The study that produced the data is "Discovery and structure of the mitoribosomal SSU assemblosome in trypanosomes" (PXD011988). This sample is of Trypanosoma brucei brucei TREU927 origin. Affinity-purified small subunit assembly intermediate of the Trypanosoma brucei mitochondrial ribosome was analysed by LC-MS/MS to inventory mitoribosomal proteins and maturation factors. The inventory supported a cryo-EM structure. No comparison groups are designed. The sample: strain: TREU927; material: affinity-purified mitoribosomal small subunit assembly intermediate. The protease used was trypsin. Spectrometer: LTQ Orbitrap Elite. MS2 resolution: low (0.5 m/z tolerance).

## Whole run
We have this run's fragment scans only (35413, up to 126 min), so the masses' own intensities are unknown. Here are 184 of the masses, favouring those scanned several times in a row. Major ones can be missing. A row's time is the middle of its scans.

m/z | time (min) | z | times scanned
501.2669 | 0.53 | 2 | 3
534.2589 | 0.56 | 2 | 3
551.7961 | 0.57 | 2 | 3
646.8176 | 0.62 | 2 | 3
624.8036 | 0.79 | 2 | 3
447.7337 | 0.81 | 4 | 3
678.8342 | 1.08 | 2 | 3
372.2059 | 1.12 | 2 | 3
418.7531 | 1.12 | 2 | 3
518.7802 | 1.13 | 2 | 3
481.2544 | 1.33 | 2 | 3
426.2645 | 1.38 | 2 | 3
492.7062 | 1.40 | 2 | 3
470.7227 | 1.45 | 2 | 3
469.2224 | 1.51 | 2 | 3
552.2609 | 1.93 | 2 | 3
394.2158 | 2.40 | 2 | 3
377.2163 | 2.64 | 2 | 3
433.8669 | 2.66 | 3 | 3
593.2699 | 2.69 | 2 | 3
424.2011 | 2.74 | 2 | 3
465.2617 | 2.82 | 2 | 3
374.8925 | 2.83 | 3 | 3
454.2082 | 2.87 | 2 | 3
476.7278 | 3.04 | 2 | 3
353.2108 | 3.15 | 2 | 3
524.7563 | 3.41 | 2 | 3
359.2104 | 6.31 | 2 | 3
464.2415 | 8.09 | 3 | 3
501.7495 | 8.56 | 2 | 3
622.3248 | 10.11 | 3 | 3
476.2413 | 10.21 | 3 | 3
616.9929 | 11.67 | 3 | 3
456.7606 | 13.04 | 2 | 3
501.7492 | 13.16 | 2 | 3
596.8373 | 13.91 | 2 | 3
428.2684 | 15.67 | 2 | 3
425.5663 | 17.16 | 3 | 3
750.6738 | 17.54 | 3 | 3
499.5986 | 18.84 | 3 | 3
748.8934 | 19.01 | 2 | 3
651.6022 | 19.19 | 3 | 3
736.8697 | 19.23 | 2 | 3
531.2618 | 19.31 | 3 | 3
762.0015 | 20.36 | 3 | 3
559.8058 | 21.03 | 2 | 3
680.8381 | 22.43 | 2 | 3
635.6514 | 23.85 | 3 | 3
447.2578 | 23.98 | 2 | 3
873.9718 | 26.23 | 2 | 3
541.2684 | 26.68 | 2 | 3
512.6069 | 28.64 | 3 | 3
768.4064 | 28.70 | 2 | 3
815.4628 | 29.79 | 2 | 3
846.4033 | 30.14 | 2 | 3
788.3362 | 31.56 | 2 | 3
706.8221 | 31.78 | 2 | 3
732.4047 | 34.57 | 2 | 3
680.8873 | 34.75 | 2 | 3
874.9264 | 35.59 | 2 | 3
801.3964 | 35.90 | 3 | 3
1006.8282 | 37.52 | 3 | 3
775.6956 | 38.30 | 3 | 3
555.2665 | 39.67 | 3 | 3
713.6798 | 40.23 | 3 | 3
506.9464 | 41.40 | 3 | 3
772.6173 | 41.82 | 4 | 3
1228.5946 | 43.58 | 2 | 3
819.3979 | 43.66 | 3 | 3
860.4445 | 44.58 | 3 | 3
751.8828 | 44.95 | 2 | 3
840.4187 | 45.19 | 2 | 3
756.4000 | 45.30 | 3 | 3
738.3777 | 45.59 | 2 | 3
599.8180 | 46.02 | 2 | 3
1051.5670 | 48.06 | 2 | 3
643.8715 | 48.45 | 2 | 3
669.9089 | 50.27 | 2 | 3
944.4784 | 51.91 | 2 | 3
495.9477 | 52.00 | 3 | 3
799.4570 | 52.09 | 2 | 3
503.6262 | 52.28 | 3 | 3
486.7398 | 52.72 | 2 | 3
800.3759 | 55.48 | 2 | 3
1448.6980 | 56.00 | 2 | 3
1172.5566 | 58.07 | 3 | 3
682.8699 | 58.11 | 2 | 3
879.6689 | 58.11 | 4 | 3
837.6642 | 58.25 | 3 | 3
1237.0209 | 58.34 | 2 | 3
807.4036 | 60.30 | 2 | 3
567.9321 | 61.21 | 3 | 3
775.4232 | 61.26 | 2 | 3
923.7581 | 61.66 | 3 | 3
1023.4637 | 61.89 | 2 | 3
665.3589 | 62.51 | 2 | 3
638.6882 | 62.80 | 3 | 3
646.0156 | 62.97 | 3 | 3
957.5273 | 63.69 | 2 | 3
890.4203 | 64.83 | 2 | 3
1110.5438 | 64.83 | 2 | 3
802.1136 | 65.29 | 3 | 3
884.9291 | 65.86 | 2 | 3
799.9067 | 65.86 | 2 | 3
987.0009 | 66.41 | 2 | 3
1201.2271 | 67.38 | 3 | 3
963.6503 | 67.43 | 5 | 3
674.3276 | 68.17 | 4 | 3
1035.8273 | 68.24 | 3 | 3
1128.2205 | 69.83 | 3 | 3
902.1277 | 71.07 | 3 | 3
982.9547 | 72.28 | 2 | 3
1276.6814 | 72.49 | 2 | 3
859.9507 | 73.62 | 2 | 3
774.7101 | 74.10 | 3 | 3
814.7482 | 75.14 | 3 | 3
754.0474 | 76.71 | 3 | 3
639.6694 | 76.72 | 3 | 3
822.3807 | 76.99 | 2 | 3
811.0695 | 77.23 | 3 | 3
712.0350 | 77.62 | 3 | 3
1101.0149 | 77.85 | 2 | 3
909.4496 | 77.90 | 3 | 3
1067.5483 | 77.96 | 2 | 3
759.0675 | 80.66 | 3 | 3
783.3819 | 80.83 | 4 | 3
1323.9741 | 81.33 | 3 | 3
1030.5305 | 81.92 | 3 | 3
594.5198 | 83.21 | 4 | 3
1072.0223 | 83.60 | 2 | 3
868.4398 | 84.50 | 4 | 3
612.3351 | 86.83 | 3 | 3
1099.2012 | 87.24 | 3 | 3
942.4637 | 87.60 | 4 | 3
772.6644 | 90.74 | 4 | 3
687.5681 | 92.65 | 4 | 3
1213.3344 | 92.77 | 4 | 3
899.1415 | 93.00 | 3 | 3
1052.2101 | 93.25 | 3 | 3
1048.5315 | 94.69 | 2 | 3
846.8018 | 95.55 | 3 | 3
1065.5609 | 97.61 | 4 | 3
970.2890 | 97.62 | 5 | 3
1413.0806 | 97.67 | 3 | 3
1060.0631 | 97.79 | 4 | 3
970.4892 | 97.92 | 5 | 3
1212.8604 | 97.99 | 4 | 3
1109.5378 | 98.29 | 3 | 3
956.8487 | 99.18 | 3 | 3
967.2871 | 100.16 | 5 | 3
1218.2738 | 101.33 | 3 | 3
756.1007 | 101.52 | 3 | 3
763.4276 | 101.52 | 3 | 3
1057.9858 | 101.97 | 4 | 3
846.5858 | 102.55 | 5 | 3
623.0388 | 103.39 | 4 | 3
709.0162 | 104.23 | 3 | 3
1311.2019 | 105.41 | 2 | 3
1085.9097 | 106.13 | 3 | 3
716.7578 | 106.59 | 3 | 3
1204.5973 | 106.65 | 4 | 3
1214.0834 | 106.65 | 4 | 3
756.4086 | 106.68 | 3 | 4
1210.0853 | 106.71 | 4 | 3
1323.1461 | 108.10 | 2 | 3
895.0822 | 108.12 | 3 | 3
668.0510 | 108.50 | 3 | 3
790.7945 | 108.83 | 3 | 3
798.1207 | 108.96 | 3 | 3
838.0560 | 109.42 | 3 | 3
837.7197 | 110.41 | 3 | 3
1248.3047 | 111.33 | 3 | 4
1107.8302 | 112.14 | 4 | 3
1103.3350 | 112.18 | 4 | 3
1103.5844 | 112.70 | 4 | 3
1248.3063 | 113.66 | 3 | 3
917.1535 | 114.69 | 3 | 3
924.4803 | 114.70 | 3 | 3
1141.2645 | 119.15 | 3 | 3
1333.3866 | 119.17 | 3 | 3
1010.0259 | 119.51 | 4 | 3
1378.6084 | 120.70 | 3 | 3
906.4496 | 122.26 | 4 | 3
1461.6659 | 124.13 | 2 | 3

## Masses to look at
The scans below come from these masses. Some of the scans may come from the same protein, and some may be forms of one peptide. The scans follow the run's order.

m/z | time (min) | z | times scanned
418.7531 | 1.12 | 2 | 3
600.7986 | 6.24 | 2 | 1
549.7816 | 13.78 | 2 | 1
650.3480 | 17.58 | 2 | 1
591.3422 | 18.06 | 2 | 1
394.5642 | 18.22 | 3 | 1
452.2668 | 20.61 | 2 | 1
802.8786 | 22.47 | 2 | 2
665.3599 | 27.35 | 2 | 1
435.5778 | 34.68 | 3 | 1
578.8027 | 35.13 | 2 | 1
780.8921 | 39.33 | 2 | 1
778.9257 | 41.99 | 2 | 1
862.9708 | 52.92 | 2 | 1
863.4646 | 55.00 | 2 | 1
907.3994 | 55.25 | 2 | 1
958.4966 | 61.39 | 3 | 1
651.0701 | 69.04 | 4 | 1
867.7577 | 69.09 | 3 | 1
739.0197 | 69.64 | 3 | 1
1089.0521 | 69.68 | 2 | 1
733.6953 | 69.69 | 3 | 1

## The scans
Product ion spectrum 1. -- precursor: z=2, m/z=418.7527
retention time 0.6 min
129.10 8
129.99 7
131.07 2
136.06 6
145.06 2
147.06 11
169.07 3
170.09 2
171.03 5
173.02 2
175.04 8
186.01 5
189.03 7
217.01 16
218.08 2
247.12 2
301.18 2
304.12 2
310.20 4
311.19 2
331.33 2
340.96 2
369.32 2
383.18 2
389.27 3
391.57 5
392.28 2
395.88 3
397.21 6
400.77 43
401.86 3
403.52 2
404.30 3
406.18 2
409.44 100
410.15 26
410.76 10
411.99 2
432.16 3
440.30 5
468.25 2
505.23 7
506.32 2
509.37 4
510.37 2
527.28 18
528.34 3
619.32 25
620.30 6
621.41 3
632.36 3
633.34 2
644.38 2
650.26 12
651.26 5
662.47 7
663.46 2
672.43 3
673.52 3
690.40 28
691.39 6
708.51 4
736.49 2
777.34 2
Peaks accounted for:
| m/z | ion |
|---|---|
| 147.06 | y1 |
| 310.20 | y2 |
| 397.21 | y3 |
| 369.32 | b3 |
| 440.30 | b4 |
| 527.28 | b5 |
| 690.40 | b6 |
| 509.37 | b5-H2O |
| 672.43 | b6-H2O |
| 129.10 | a1 or y1-H2O |
| 409.44 | precursor-H2O++ |
| 136.06 | imm. Y |
| 528.34 | b5 iso1 |
| 691.39 | b6 iso1 |
Rank 1: RVLASYK (very high)
Source protein: GTP-binding protein, putative (Tb09.211.0810, Q38E75)

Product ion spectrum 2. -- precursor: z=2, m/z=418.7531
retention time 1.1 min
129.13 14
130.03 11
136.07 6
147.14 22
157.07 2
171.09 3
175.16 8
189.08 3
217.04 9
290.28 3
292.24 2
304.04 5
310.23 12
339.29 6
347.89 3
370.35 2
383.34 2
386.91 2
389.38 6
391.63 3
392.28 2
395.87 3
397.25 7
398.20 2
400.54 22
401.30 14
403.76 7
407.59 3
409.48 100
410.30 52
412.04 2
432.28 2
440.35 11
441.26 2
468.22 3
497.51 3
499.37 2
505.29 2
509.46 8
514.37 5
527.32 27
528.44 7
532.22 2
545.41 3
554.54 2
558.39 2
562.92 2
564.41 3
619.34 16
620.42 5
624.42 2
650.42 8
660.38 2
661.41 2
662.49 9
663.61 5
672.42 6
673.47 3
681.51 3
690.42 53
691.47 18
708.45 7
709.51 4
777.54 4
The same precursor as scan 1. Shared peaks include scan 1's b4, b5, b6, y1, y2 and y3.
Peaks accounted for:
| m/z | ion |
|---|---|
| 147.14 | y1 |
| 310.23 | y2 |
| 397.25 | y3 |
| 468.22 | y4 |
| 440.35 | b4 |
| 527.32 | b5 |
| 690.42 | b6 |
| 292.24 | y2-H2O |
| 564.41 | y5-NH3 |
| 672.42 | b6-H2O |
| 499.37 | a5 |
| 129.13 | a1 or y1-H2O |
| 662.49 | y6-H2O or a6 |
| 409.48 | precursor-H2O++ |
| 136.07 | imm. Y |
| 398.20 | y3 iso1 |
| 441.26 | b4 iso1 |
| 528.44 | b5 iso1 |
| 691.47 | b6 iso1 |
Rank 1: RVLASYK (high)
Source protein: GTP-binding protein, putative (Tb09.211.0810, Q38E75)

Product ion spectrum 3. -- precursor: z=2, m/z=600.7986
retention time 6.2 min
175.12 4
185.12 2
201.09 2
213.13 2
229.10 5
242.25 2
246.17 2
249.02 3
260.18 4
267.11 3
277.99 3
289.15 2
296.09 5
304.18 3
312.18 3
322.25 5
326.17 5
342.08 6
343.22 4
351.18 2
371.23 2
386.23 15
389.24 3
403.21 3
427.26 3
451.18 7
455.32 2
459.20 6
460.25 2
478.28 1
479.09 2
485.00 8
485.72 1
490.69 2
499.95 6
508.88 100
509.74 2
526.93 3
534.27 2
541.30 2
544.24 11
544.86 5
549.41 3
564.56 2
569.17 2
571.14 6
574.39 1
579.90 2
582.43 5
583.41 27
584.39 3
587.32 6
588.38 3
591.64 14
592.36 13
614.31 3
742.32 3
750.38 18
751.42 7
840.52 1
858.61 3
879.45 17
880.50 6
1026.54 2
Peaks accounted for:
| m/z | ion |
|---|---|
| 175.12 | y1 |
| 312.18 | y2 |
| 459.20 | y3 |
| 587.32 | y4 |
| 750.38 | y5 |
| 879.45 | y6 |
| 508.88 | y7++ |
| 544.24 | y8++ |
| 185.12 | b2 |
| 322.25 | b3 |
| 451.18 | b4 |
| 614.31 | b5 |
| 742.32 | b6 |
| 1026.54 | b8 |
| 304.18 | b3-H2O |
| 591.64 | precursor-H2O++ |
| 460.25 | y3 iso1 |
| 588.38 | y4 iso1 |
| 751.42 | y5 iso1 |
| 880.50 | y6 iso1 |
Rank 1: LAHEYQFHR (very high)
Source protein: GTP-binding protein, putative (Tb09.211.0810, Q38E75)

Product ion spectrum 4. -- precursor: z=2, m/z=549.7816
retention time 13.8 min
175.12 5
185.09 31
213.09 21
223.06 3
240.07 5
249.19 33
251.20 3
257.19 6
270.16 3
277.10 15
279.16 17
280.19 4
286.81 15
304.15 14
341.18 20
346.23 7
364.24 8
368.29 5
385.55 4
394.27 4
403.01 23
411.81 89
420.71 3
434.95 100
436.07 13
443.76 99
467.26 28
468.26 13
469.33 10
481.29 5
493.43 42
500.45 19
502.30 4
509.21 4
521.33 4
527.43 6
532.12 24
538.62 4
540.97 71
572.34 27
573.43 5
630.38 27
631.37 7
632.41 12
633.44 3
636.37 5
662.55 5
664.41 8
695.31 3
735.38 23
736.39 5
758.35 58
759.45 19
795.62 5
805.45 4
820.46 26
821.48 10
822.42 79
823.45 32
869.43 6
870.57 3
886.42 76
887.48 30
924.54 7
Peaks accounted for:
| m/z | ion |
|---|---|
| 175.12 | y1 |
| 304.15 | y2 |
| 467.26 | y3 |
| 630.38 | y4 |
| 758.35 | y5 |
| 886.42 | y6 |
| 443.76 | y6++ |
| 500.45 | y7++ |
| 213.09 | b2 |
| 341.18 | b3 |
| 469.33 | b4 |
| 632.41 | b5 |
| 924.54 | b7 |
| 869.43 | y6-NH3 |
| 185.09 | a2 |
| 540.97 | precursor-H2O++ |
| 631.37 | y4 iso1 |
| 633.44 | b5 iso1 |
| 759.45 | y5 iso1 |
| 870.57 | y6-NH3 iso1 |
| 887.48 | y6 iso1 |
Rank 1: VIQQYYER (very high)
Source protein: GTP-binding protein, putative (Tb09.211.0810, Q38E75)

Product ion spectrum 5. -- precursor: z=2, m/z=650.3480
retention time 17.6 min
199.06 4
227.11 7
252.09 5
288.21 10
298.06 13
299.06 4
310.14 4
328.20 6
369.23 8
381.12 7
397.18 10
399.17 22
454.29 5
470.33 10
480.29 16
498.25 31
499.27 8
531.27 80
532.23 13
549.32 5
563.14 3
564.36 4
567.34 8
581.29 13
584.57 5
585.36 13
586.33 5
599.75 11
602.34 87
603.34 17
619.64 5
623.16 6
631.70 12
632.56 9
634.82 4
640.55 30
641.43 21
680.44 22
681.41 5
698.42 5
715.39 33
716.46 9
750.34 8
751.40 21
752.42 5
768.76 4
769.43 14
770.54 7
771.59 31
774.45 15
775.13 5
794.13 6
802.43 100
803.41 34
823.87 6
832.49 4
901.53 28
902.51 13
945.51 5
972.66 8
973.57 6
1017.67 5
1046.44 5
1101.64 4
Peaks accounted for:
| m/z | ion |
|---|---|
| 531.27 | y5 |
| 602.34 | y6 |
| 715.39 | y7 |
| 802.43 | y8 |
| 901.53 | y9 |
| 972.66 | y10 |
| 1101.64 | y11 |
| 599.75 | y12++ |
| 199.06 | b2 |
| 328.20 | b3 |
| 399.17 | b4 |
| 498.25 | b5 |
| 585.36 | b6 |
| 769.43 | b8 |
| 310.14 | b3-H2O |
| 381.12 | b4-H2O |
| 480.29 | b5-H2O |
| 567.34 | b6-H2O |
| 680.44 | b7-H2O |
| 751.40 | b8-H2O |
| 470.33 | a5 |
| 499.27 | b5 iso1 |
| 532.23 | y5 iso1 |
| 586.33 | b6 iso1 |
| 603.34 | y6 iso1 |
| 681.41 | b7-H2O iso1 |
| 716.46 | y7 iso1 |
| 770.54 | b8 iso1 |
| 803.41 | y8 iso1 |
| 902.51 | y9 iso1 |
| 973.57 | y10 iso1 |
Rank 1: TPEAVSIAPGTTR (very high)
Source protein: GTP-binding protein, putative (Tb09.211.0810, Q38E75)

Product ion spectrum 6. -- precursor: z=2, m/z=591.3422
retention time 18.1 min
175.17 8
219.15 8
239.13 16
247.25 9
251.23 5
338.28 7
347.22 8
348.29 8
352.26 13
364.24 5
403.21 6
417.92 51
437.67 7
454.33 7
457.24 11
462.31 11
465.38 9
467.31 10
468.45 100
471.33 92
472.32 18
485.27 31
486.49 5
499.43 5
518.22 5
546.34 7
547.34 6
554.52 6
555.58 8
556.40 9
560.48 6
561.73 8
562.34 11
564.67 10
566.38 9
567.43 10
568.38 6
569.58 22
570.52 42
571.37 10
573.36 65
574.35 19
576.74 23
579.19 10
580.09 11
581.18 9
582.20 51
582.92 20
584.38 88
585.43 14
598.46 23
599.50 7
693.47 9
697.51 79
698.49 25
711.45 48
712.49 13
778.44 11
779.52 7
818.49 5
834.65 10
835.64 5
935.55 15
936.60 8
Peaks accounted for:
| m/z | ion |
|---|---|
| 175.17 | y1 |
| 471.33 | y4 |
| 584.38 | y5 |
| 697.51 | y6 |
| 834.65 | y7 |
| 417.92 | y7++ |
| 935.55 | y8 |
| 468.45 | y8++ |
| 247.25 | b2 |
| 485.27 | b4 |
| 598.46 | b5 |
| 711.45 | b6 |
| 454.33 | y4-NH3 |
| 566.38 | y5-H2O |
| 467.31 | b4-H2O |
| 693.47 | b6-H2O |
| 219.15 | a2 |
| 457.24 | a4 |
| 582.20 | precursor-H2O++ |
| 472.32 | y4 iso1 |
| 585.43 | y5 iso1 |
| 599.50 | b5 iso1 |
| 698.49 | y6 iso1 |
| 712.49 | b6 iso1 |
| 835.64 | y7 iso1 |
| 936.60 | y8 iso1 |
Rank 1: FVTHILPAQR (very high)
Source protein: GTP-binding protein, putative (Tb09.211.0810, Q38E75)

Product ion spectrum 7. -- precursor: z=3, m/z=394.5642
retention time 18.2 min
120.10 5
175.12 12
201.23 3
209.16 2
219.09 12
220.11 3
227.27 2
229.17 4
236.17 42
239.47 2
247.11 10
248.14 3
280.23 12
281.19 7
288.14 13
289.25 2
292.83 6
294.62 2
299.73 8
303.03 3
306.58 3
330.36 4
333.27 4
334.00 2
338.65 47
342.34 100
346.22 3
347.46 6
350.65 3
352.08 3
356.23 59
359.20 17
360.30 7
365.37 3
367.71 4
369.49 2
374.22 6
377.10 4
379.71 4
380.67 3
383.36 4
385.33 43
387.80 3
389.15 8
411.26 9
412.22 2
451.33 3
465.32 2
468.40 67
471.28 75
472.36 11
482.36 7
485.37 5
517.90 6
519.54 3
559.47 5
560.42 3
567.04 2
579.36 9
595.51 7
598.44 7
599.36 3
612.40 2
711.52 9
The same neutral mass as scan 6, in a different charge state and at about the same time. The peaks in common include that scan's b2, b6, y1, y4 and y8++.
Peaks accounted for:
| m/z | ion |
|---|---|
| 175.12 | y1 |
| 374.22 | y3 |
| 471.28 | y4 |
| 236.17 | y4++ |
| 468.40 | y8++ |
| 517.90 | y9++ |
| 247.11 | b2 |
| 711.52 | b6 |
| 229.17 | b2-H2O |
| 219.09 | a2 |
| 356.23 | b6++ or y3-H2O |
| 472.36 | y4 iso1 |
Rank 1: FVTHILPAQR (very high)
Source protein: GTP-binding protein, putative (Tb09.211.0810, Q38E75)

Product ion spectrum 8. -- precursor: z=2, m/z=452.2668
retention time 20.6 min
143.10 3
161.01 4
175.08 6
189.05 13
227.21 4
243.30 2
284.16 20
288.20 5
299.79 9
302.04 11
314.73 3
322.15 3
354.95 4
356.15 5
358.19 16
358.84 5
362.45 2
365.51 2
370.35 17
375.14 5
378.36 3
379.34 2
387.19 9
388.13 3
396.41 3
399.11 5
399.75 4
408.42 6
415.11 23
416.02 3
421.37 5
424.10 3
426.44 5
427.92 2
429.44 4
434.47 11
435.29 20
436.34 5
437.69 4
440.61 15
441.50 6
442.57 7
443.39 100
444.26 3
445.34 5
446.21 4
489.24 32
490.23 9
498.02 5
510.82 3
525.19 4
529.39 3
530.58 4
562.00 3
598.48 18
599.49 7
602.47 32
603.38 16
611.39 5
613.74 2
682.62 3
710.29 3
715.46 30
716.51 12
Peaks accounted for:
| m/z | ion |
|---|---|
| 175.08 | y1 |
| 288.20 | y2 |
| 375.14 | y3 |
| 489.24 | y4 |
| 602.47 | y5 |
| 715.46 | y6 |
| 189.05 | b2 |
| 302.04 | b3 |
| 415.11 | b4 |
| 529.39 | b5 |
| 284.16 | b3-H2O |
| 161.01 | a2 |
| 387.19 | a4 |
| 358.19 | y3-NH3 or y6++ |
| 443.39 | precursor-H2O++ |
| 416.02 | b4 iso1 |
| 490.23 | y4 iso1 |
| 603.38 | y5 iso1 |
| 716.51 | y6 iso1 |
Rank 1: STLINSLR (very high)
Source protein: GTP-binding protein, putative (Tb09.211.0810, Q38E75)

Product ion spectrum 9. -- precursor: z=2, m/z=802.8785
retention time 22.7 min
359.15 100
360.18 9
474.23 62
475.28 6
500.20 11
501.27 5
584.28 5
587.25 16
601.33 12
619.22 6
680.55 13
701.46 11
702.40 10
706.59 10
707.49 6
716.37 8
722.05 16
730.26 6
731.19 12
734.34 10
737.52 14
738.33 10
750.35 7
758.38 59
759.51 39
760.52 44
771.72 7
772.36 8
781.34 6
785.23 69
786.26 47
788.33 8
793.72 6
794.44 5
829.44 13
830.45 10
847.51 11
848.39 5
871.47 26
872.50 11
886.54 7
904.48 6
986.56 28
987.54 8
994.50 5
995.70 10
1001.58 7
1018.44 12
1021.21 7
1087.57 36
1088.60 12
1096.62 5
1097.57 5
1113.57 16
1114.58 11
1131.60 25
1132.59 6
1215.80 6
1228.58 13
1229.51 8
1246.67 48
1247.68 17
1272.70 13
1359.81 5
Peaks accounted for:
| m/z | ion |
|---|---|
| 359.15 | y3 |
| 474.23 | y4 |
| 587.25 | y5 |
| 701.46 | y6 |
| 758.38 | y7 |
| 871.47 | y8 |
| 986.56 | y9 |
| 1087.57 | y10 |
| 1272.70 | y12 |
| 1359.81 | y13 |
| 680.55 | y13++ |
| 731.19 | y14++ |
| 619.22 | b7 |
| 734.34 | b8 |
| 847.51 | b9 |
| 904.48 | b10 |
| 1018.44 | b11 |
| 1131.60 | b12 |
| 1246.67 | b13 |
| 722.05 | y14-H2O++ |
| 500.20 | b6-H2O |
| 601.33 | b7-H2O |
| 716.37 | b8-H2O |
| 829.44 | b9-H2O |
| 886.54 | b10-H2O |
| 1001.58 | b11-NH3 |
| 1113.57 | b12-H2O |
| 1228.58 | b13-H2O |
| 360.18 | y3 iso1 |
| 475.28 | y4 iso1 |
| 848.39 | b9 iso1 |
| 872.50 | y8 iso1 |
| 987.54 | y9 iso1 |
| 1088.60 | y10 iso1 |
| 1132.59 | b12 iso1 |
| 1247.68 | b13 iso1 |
Rank 1: SGTSGQTDLGNLDPSR (very high)
Source protein: GTP-binding protein, putative (Tb09.211.0810, Q38E75)

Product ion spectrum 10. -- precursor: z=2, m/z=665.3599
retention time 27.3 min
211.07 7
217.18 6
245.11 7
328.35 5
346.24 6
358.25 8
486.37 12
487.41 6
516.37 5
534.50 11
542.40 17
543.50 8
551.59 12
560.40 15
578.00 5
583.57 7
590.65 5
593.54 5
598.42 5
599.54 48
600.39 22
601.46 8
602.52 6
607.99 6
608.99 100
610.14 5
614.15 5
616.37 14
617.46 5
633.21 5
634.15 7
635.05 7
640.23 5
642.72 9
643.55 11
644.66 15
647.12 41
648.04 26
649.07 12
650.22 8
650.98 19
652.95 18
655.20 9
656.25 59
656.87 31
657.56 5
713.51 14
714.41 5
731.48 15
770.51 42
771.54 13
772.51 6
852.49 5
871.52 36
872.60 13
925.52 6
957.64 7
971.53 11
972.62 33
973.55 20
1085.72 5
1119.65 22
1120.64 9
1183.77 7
Peaks accounted for:
| m/z | ion |
|---|---|
| 599.54 | y5 |
| 713.51 | y6 |
| 770.51 | y7 |
| 871.52 | y8 |
| 972.62 | y9 |
| 1119.65 | y10 |
| 608.99 | y11++ |
| 358.25 | b3 |
| 560.40 | b5 |
| 617.46 | b6 |
| 731.48 | b7 |
| 1183.77 | b11 |
| 551.59 | y10-H2O++ |
| 542.40 | b5-H2O |
| 925.52 | b9-NH3 |
| 656.25 | precursor-H2O++ |
| 600.39 | y5 iso1 |
| 771.54 | y7 iso1 |
| 872.60 | y8 iso1 |
| 973.55 | y9 iso1 |
| 1120.64 | y10 iso1 |
Rank 1: LPFTTGNPNLQK (very high)
Source protein: GTP-binding protein, putative (Tb09.211.0810, Q38E75)

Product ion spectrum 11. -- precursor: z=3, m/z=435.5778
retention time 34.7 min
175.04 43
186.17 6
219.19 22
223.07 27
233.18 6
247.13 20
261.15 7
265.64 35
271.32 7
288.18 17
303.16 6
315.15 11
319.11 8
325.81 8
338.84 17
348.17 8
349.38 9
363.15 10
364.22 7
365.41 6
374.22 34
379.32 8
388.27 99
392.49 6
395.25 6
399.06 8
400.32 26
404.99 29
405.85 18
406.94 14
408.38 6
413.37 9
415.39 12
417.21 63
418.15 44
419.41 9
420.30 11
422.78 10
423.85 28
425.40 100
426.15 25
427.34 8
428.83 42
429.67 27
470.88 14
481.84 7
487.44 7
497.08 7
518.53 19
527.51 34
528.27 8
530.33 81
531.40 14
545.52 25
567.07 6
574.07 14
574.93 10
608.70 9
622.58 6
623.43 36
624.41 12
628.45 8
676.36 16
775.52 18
Peaks accounted for:
| m/z | ion |
|---|---|
| 175.04 | y1 |
| 288.18 | y2 |
| 417.21 | y3 |
| 530.33 | y4 |
| 481.84 | y8++ |
| 676.36 | b6 |
| 338.84 | b6++ |
| 775.52 | b7 |
| 388.27 | b7++ |
| 379.32 | b7-H2O++ |
| 315.15 | a3 or y5++ |
| 531.40 | y4 iso1 |
Rank 1: VKDADFVLEIR (high)
Source protein: GTP-binding protein, putative (Tb09.211.0810, Q38E75)

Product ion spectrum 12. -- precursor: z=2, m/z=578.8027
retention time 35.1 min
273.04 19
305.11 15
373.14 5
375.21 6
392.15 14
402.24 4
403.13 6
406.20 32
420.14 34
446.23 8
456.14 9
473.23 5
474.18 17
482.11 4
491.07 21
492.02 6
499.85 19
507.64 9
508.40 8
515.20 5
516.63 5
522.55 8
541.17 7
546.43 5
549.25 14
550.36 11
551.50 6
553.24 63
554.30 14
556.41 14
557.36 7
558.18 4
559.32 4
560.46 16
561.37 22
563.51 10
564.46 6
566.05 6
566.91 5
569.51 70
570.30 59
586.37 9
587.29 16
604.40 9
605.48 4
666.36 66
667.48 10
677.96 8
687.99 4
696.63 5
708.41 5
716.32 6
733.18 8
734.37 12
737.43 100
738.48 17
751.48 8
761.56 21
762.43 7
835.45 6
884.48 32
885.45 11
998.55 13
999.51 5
Peaks accounted for:
| m/z | ion |
|---|---|
| 305.11 | y3 |
| 406.20 | y4 |
| 553.24 | y5 |
| 666.36 | y6 |
| 737.43 | y7 |
| 884.48 | y8 |
| 998.55 | y9 |
| 499.85 | y9++ |
| 273.04 | b3 |
| 420.14 | b4 |
| 604.40 | b6 |
| 751.48 | b7 |
| 402.24 | b4-H2O |
| 403.13 | b4-NH3 |
| 473.23 | b5-H2O |
| 474.18 | b5-NH3 |
| 587.29 | b6-NH3 |
| 734.37 | b7-NH3 |
| 835.45 | b8-NH3 |
| 392.15 | a4 |
| 491.07 | b5 or y9-H2O++ |
| 569.51 | precursor-H2O++ |
| 554.30 | y5 iso1 |
| 605.48 | b6 iso1 |
| 667.48 | y6 iso1 |
| 738.48 | y7 iso1 |
| 885.45 | y8 iso1 |
| 999.51 | y9 iso1 |
Rank 1: TGNFALFTSAK (very high)
Source protein: GTP-binding protein, putative (Tb09.211.0810, Q38E75)

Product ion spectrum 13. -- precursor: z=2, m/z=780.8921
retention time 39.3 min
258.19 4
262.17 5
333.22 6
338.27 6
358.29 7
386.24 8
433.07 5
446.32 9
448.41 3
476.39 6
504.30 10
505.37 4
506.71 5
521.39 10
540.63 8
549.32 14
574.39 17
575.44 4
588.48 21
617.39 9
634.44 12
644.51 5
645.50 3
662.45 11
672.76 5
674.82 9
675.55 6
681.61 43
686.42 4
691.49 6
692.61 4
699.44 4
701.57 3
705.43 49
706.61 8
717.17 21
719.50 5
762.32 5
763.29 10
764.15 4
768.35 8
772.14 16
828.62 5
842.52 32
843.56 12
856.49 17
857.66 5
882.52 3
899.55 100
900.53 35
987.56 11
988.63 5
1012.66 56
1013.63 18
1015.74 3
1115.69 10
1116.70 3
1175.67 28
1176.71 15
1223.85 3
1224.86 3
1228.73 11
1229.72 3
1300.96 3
Peaks accounted for:
| m/z | ion |
|---|---|
| 262.17 | y2 |
| 333.22 | y3 |
| 446.32 | y4 |
| 574.39 | y5 |
| 705.43 | y6 |
| 842.52 | y7 |
| 899.55 | y8 |
| 1012.66 | y9 |
| 1175.67 | y10 |
| 588.48 | y10++ |
| 681.61 | y11++ |
| 717.17 | y12++ |
| 386.24 | b4 |
| 549.32 | b5 |
| 662.45 | b6 |
| 719.50 | b7 |
| 856.49 | b8 |
| 987.56 | b9 |
| 1115.69 | b10 |
| 1228.73 | b11 |
| 882.52 | y8-NH3 |
| 644.51 | b6-H2O |
| 701.57 | b7-H2O |
| 358.29 | a4 |
| 521.39 | a5 |
| 634.44 | a6 |
| 691.49 | a7 |
| 772.14 | precursor-H2O++ |
| 575.44 | y5 iso1 |
| 706.61 | y6 iso1 |
| 843.56 | y7 iso1 |
| 857.66 | b8 iso1 |
| 900.53 | y8 iso1 |
| 988.63 | b9 iso1 |
| 1013.63 | y9 iso1 |
| 1116.70 | b10 iso1 |
| 1176.71 | y10 iso1 |
| 1229.72 | b11 iso1 |
Rank 1: GAAWYLGHMQLASR (very high)
Source protein: GTP-binding protein, putative (Tb09.211.0810, Q38E75)

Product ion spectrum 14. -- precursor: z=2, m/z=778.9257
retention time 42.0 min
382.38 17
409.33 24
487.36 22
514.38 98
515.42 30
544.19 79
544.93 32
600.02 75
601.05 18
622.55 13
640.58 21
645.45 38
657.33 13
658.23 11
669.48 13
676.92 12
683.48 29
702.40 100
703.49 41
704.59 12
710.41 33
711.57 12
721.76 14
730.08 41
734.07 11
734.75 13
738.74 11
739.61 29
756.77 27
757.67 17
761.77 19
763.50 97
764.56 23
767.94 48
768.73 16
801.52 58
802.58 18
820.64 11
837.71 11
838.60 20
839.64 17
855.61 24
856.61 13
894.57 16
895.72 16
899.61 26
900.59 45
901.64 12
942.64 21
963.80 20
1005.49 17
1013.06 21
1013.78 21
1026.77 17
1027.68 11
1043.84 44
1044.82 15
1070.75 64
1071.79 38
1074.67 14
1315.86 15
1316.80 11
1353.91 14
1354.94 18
Peaks accounted for:
| m/z | ion |
|---|---|
| 514.38 | y5 |
| 645.45 | y6 |
| 702.40 | y7 |
| 801.52 | y8 |
| 900.59 | y9 |
| 1013.78 | y10 |
| 1070.75 | y11 |
| 1354.94 | y14 |
| 487.36 | b5 |
| 657.33 | b7 |
| 855.61 | b9 |
| 1353.91 | b14 |
| 838.60 | b9-NH3 |
| 894.57 | b10-H2O |
| 515.42 | y5 iso1 |
| 703.49 | y7 iso1 |
| 802.58 | y8 iso1 |
| 856.61 | b9 iso1 |
| 901.64 | y9 iso1 |
| 1071.79 | y11 iso1 |
Rank 1: TTANVGLVVGMPNVGK (very high)
Source protein: GTP-binding protein, putative (Tb09.211.0810, Q38E75)

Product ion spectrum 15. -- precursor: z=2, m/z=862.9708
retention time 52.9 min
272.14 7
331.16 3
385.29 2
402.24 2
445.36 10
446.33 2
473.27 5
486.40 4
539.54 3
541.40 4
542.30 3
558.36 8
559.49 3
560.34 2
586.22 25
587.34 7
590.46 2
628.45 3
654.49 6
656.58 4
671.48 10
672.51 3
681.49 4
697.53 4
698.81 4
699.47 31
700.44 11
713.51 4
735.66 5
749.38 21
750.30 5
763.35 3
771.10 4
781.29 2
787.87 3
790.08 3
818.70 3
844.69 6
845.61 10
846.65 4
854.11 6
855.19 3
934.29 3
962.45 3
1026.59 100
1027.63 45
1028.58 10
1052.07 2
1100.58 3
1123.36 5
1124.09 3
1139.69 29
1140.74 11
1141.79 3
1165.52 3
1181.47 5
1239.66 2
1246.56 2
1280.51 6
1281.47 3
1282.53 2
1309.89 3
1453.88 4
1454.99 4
Peaks accounted for:
| m/z | ion |
|---|---|
| 272.14 | y2 |
| 385.29 | y3 |
| 486.40 | y4 |
| 1026.59 | y9 |
| 1139.69 | y10 |
| 1309.89 | y12 |
| 771.10 | y14++ |
| 473.27 | b5 |
| 586.22 | b6 |
| 699.47 | b7 |
| 1239.66 | b12 |
| 1453.88 | b14 |
| 681.49 | b7-H2O |
| 445.36 | a5 |
| 558.36 | a6 |
| 671.48 | a7 |
| 854.11 | precursor-H2O++ |
| 587.34 | b6 iso1 |
| 700.44 | b7 iso1 |
| 1027.63 | y9 iso1 |
| 1140.74 | y10 iso1 |
| 1454.99 | b14 iso1 |
Rank 1: LAAC(cam)GIIPTNDITLPR (very high)
Source protein: GTP-binding protein, putative (Tb09.211.0810, Q38E75)

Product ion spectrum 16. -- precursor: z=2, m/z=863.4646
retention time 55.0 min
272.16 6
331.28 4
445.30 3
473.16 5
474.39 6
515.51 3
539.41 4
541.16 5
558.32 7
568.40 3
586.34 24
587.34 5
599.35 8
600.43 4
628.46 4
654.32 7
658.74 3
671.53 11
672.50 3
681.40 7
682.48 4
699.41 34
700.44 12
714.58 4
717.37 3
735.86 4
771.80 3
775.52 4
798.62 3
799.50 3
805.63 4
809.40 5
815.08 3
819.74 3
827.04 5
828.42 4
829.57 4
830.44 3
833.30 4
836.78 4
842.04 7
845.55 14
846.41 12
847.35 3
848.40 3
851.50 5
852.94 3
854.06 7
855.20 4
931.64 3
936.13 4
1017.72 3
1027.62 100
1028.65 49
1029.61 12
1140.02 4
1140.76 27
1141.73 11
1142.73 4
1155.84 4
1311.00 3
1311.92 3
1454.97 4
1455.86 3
Against scan 15, this peptide measures about 0.99 Da heavier. Recurring here: that scan's b5, b6, b7 and y2.
Peaks accounted for:
| m/z | ion |
|---|---|
| 272.16 | y2 |
| 599.35 | y5 |
| 714.58 | y6 |
| 1027.62 | y9 |
| 1140.76 | y10 |
| 735.86 | y13++ |
| 473.16 | b5 |
| 586.34 | b6 |
| 699.41 | b7 |
| 1454.97 | b14 |
| 568.40 | b6-H2O |
| 681.40 | b7-H2O |
| 445.30 | a5 |
| 558.32 | a6 |
| 671.53 | a7 |
| 587.34 | b6 iso1 |
| 600.43 | y5 iso1 |
| 682.48 | b7-H2O iso1 |
| 700.44 | b7 iso1 |
| 1028.65 | y9 iso1 |
| 1141.73 | y10 iso1 |
| 1455.86 | b14 iso1 |
Rank 1: LAAC(cam)GIIPTN(deam)DITLPR (high)
Source protein: GTP-binding protein, putative (Tb09.211.0810, Q38E75)

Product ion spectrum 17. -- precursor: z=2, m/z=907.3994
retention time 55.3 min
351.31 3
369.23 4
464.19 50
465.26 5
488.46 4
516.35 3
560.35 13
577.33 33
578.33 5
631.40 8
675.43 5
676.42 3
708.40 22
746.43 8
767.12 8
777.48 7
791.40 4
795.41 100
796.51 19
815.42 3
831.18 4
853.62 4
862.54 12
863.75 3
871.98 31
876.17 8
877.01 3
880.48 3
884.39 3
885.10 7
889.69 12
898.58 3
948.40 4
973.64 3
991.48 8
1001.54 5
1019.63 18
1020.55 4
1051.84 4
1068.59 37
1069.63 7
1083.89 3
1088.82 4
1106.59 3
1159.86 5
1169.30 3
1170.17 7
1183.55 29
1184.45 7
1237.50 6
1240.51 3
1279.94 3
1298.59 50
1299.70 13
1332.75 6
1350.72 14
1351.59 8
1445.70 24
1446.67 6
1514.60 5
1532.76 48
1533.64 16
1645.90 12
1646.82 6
Peaks accounted for:
| m/z | ion |
|---|---|
| 464.19 | y3 |
| 577.33 | y4 |
| 708.40 | y5 |
| 795.41 | y6 |
| 1068.59 | y8 |
| 1183.55 | y9 |
| 1298.59 | y10 |
| 1445.70 | y11 |
| 1532.76 | y12 |
| 767.12 | y12++ |
| 1645.90 | y13 |
| 871.98 | y14++ |
| 369.23 | b4 |
| 516.35 | b5 |
| 631.40 | b6 |
| 746.43 | b7 |
| 1019.63 | b9 |
| 1106.59 | b10 |
| 1237.50 | b11 |
| 1350.72 | b12 |
| 560.35 | y4-NH3 |
| 777.48 | y6-H2O |
| 1514.60 | y12-H2O |
| 351.31 | b4-H2O |
| 1001.54 | b9-H2O |
| 1332.75 | b12-H2O |
| 488.46 | a5 |
| 898.58 | precursor-H2O++ |
| 465.26 | y3 iso1 |
| 578.33 | y4 iso1 |
| 796.51 | y6 iso1 |
| 1020.55 | b9 iso1 |
| 1069.63 | y8 iso1 |
| 1184.45 | y9 iso1 |
| 1299.70 | y10 iso1 |
| 1351.59 | b12 iso1 |
| 1446.67 | y11 iso1 |
| 1533.64 | y12 iso1 |
| 1646.82 | y13 iso1 |
Rank 1: APISFDDC(cam)ISMIC(cam)ER (very high)
Source protein: GTP-binding protein, putative (Tb09.211.0810, Q38E75)

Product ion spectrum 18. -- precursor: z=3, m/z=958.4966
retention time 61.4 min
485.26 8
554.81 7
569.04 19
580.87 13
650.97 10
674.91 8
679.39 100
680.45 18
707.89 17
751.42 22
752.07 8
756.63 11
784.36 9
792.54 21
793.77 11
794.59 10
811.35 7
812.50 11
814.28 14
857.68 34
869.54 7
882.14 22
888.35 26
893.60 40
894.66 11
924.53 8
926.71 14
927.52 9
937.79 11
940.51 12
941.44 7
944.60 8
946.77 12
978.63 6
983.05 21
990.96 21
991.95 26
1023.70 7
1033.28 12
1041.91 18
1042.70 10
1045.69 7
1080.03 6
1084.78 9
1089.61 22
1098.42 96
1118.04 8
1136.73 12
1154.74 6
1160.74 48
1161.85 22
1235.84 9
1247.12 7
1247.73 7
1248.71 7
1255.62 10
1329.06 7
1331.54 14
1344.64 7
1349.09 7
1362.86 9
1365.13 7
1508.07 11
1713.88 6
Peaks accounted for:
| m/z | ion |
|---|---|
| 679.39 | y6 |
| 792.54 | y7 |
| 893.60 | y8 |
| 1160.74 | y11 |
| 580.87 | y11++ |
| 1247.73 | y12 |
| 1362.86 | y13 |
| 869.54 | y16++ |
| 983.05 | y18++ |
| 1331.54 | y24++ |
| 812.50 | b7 |
| 1023.70 | b9 |
| 1136.73 | b10 |
| 569.04 | b10++ |
| 1235.84 | b11 |
| 674.91 | b12++ |
| 756.63 | b13++ |
| 814.28 | b14++ |
| 1713.88 | b15 |
| 857.68 | b15++ |
| 990.96 | b18++ |
| 1041.91 | b19++ |
| 1098.42 | b20++ |
| 1255.62 | b23++ |
| 1329.06 | b24++ |
| 1045.69 | y10-H2O |
| 894.66 | y8 iso1 |
| 1161.85 | y11 iso1 |
Rank 1: LVPVC(cam)KDPNIVLYDSPGLTLPGC(cam)FAK (high)
Source protein: GTP-binding protein, putative (Tb09.211.0810, Q38E75)

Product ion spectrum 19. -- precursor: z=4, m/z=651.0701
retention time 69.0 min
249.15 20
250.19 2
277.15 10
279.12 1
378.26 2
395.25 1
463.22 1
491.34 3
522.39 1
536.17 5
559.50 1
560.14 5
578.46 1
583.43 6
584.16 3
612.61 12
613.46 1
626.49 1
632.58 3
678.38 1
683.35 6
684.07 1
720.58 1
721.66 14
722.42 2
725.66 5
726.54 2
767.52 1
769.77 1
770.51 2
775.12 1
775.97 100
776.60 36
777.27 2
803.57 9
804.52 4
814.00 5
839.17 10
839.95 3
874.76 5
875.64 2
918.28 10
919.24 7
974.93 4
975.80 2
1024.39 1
Peaks accounted for:
| m/z | ion |
|---|---|
| 632.58 | y10++ |
| 725.66 | y12++ |
| 803.57 | y14++ |
| 536.17 | y14+++ |
| 839.17 | y15++ |
| 874.76 | y16++ |
| 583.43 | y16+++ |
| 918.28 | y17++ |
| 612.61 | y17+++ |
| 683.35 | y19+++ |
| 721.66 | y20+++ |
| 775.97 | y21+++ |
| 277.15 | b2 |
| 249.15 | a2 |
Rank 1: YIYDVLSAAGVGEHMAEC(cam)LHLPR (very high)
Source protein: GTP-binding protein, putative (Tb09.211.0810, Q38E75)

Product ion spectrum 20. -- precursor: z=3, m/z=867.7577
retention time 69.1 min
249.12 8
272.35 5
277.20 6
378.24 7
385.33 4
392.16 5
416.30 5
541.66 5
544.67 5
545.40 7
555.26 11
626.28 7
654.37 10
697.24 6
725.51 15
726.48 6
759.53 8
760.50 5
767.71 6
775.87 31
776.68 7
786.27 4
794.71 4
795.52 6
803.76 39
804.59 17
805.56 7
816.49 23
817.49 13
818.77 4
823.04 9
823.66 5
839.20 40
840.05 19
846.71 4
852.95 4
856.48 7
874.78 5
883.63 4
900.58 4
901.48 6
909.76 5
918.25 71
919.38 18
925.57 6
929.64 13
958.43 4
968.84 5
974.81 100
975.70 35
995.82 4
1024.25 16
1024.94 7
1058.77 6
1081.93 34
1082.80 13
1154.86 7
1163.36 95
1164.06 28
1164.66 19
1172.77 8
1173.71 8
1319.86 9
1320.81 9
Same neutral mass as scan 19, at another charge and at about the same time. The peaks in common include that scan's b2, y12++, y15++, y17++ and y21+++.
Peaks accounted for:
| m/z | ion |
|---|---|
| 272.35 | y2 |
| 385.33 | y3 |
| 795.52 | y6 |
| 725.51 | y12++ |
| 839.20 | y15++ |
| 918.25 | y17++ |
| 974.81 | y18++ |
| 1024.25 | y19++ |
| 1081.93 | y20++ |
| 1163.36 | y21++ |
| 775.87 | y21+++ |
| 277.20 | b2 |
| 555.26 | b4 |
| 654.37 | b5 |
| 925.57 | b8 |
| 249.12 | a2 |
| 803.76 | y14++ or b15++ |
Rank 1: YIYDVLSAAGVGEHMAEC(cam)LHLPR (very high)
Source protein: GTP-binding protein, putative (Tb09.211.0810, Q38E75)

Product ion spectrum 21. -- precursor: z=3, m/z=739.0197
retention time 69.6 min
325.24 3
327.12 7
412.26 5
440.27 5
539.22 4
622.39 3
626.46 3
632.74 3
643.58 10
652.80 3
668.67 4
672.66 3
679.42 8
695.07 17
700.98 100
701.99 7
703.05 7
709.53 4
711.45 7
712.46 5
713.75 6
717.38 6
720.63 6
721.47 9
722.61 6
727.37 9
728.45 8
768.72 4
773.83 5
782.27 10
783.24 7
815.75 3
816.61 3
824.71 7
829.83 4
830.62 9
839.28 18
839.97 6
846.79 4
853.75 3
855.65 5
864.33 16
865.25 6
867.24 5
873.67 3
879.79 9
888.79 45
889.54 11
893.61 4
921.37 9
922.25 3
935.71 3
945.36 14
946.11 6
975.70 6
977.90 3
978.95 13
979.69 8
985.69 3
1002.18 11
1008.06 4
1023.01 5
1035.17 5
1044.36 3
Peaks accounted for: none
Rank 1: no confident match

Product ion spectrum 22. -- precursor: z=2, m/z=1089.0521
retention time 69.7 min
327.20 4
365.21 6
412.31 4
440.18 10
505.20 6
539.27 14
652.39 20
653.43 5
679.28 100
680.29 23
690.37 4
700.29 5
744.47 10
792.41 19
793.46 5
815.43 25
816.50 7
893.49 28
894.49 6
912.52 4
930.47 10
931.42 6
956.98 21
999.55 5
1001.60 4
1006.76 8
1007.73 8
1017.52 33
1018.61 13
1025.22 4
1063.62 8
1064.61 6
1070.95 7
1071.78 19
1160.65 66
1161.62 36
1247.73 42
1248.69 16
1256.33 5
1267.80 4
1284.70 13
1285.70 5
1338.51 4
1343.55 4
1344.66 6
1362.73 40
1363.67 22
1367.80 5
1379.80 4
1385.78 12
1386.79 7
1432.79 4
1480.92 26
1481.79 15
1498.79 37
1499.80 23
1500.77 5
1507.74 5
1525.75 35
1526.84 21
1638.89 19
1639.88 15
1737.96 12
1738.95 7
Compared with scan 18, this peptide measures about 696.38 Da lighter. The peaks in common include scan 18's y6, y7, y8, y11, y12 and y13. Shifted by that mass: that scan's b9 to 327.20 (b3 here), b10 to 440.18 (b4 here), b11 to 539.27 (b5 here), b15 to 1017.52 (b9 here).
Peaks accounted for:
| m/z | ion |
|---|---|
| 365.21 | y3 |
| 679.28 | y6 |
| 792.41 | y7 |
| 893.49 | y8 |
| 1006.76 | y9 |
| 1063.62 | y10 |
| 1160.65 | y11 |
| 1247.73 | y12 |
| 1362.73 | y13 |
| 1525.75 | y14 |
| 1638.89 | y15 |
| 1737.96 | y16 |
| 327.20 | b3 |
| 440.18 | b4 |
| 539.27 | b5 |
| 652.39 | b6 |
| 815.43 | b7 |
| 930.47 | b8 |
| 1017.52 | b9 |
| 1284.70 | b12 |
| 1385.78 | b13 |
| 1498.79 | b14 |
| 1344.66 | y13-H2O |
| 1507.74 | y14-H2O |
| 912.52 | b8-H2O |
| 999.55 | b9-H2O |
| 1267.80 | b12-NH3 |
| 1367.80 | b13-H2O |
| 1480.92 | b14-H2O |
| 412.31 | a4 |
| 653.43 | b6 iso1 |
| 680.29 | y6 iso1 |
| 793.46 | y7 iso1 |
| 816.50 | b7 iso1 |
| 894.49 | y8 iso1 |
| 931.42 | b8 iso1 |
| 1018.61 | b9 iso1 |
| 1064.61 | y10 iso1 |
| 1161.62 | y11 iso1 |
| 1248.69 | y12 iso1 |
| 1285.70 | b12 iso1 |
| 1363.67 | y13 iso1 |
| 1386.79 | b13 iso1 |
| 1499.80 | b14 iso1 |
| 1526.84 | y14 iso1 |
| 1639.88 | y15 iso1 |
| 1738.95 | y16 iso1 |
Rank 1: DPNIVLYDSPGLTLPGC(cam)FAK (very high)
Source protein: GTP-binding protein, putative (Tb09.211.0810, Q38E75)

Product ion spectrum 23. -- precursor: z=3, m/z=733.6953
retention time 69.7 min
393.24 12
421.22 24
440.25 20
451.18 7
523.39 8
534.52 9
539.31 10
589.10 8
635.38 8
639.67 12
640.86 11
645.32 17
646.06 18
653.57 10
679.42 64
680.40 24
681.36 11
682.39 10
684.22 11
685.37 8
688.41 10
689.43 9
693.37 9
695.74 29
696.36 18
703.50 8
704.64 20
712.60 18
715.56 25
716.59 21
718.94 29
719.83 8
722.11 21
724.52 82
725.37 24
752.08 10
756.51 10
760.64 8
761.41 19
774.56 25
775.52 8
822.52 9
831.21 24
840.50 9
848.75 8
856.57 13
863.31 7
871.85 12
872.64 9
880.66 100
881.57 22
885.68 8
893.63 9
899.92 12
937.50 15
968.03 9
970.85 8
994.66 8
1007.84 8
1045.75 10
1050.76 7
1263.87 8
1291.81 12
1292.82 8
Peaks accounted for:
| m/z | ion |
|---|---|
| 679.42 | y6 |
| 893.63 | y8 |
| 774.56 | y14++ |
| 831.21 | y15++ |
| 880.66 | y16++ |
| 440.25 | b4 |
| 539.31 | b5 |
| 704.64 | b13++ |
| 635.38 | b6-NH3 |
| 752.08 | b14-H2O++ |
| 680.40 | y6 iso1 |
Rank 1: DPNIVLYDSPGLTLPGC(cam)FAK with a sodium ion in place of a proton (+21.982 Da); the site is not settled (low)
Source protein: GTP-binding protein, putative (Tb09.211.0810, Q38E75), if the peptide is right

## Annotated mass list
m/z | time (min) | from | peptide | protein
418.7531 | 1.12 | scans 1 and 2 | RVLASYK | GTP-binding protein, putative (Q38E75)
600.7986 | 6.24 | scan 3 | LAHEYQFHR | GTP-binding protein, putative (Q38E75)
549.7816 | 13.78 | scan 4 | VIQQYYER | GTP-binding protein, putative (Q38E75)
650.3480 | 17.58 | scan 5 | TPEAVSIAPGTTR | GTP-binding protein, putative (Q38E75)
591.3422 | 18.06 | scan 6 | FVTHILPAQR | GTP-binding protein, putative (Q38E75)
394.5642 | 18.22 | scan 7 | FVTHILPAQR | GTP-binding protein, putative (Q38E75)
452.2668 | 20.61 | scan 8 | STLINSLR | GTP-binding protein, putative (Q38E75)
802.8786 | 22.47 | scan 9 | SGTSGQTDLGNLDPSR | GTP-binding protein, putative (Q38E75)
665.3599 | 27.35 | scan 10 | LPFTTGNPNLQK | GTP-binding protein, putative (Q38E75)
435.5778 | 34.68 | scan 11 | VKDADFVLEIR | GTP-binding protein, putative (Q38E75)
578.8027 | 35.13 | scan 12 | TGNFALFTSAK | GTP-binding protein, putative (Q38E75)
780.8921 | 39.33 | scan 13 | GAAWYLGHMQLASR | GTP-binding protein, putative (Q38E75)
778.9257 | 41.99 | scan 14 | TTANVGLVVGMPNVGK | GTP-binding protein, putative (Q38E75)
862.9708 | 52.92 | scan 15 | LAAC(cam)GIIPTNDITLPR | GTP-binding protein, putative (Q38E75)
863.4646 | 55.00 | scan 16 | LAAC(cam)GIIPTN(deam)DITLPR | GTP-binding protein, putative (Q38E75)
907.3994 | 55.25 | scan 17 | APISFDDC(cam)ISMIC(cam)ER | GTP-binding protein, putative (Q38E75)
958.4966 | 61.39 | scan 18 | LVPVC(cam)KDPNIVLYDSPGLTLPGC(cam)FAK | GTP-binding protein, putative (Q38E75)
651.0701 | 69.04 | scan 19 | YIYDVLSAAGVGEHMAEC(cam)LHLPR | GTP-binding protein, putative (Q38E75)
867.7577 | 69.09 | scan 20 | YIYDVLSAAGVGEHMAEC(cam)LHLPR | GTP-binding protein, putative (Q38E75)
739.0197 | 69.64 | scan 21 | unknown | -
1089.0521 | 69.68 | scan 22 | DPNIVLYDSPGLTLPGC(cam)FAK | GTP-binding protein, putative (Q38E75)
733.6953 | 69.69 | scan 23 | DPNIVLYDSPGLTLPGC(cam)FAK with a sodium ion in place of a proton (+21.982 Da) (unlocalised) (only a guess) | GTP-binding protein, putative (Q38E75), if the peptide is right

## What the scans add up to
- Scans 1, 2, 3, 4, 5, 6, 7, 8, 9, 10, 11, 12, 13, 14, 15, 16, 17, 18, 19, 20 and 22: 17 peptides of GTP-binding protein, putative (Tb09.211.0810, Q38E75). These scans cover residues 21-27, 50-63, 69-79, 83-94, 118-136, 149-158, 161-193, 201-213, 217-242, 248-263 and 269-322 of its 451 residues. Scan 23 may belong here too.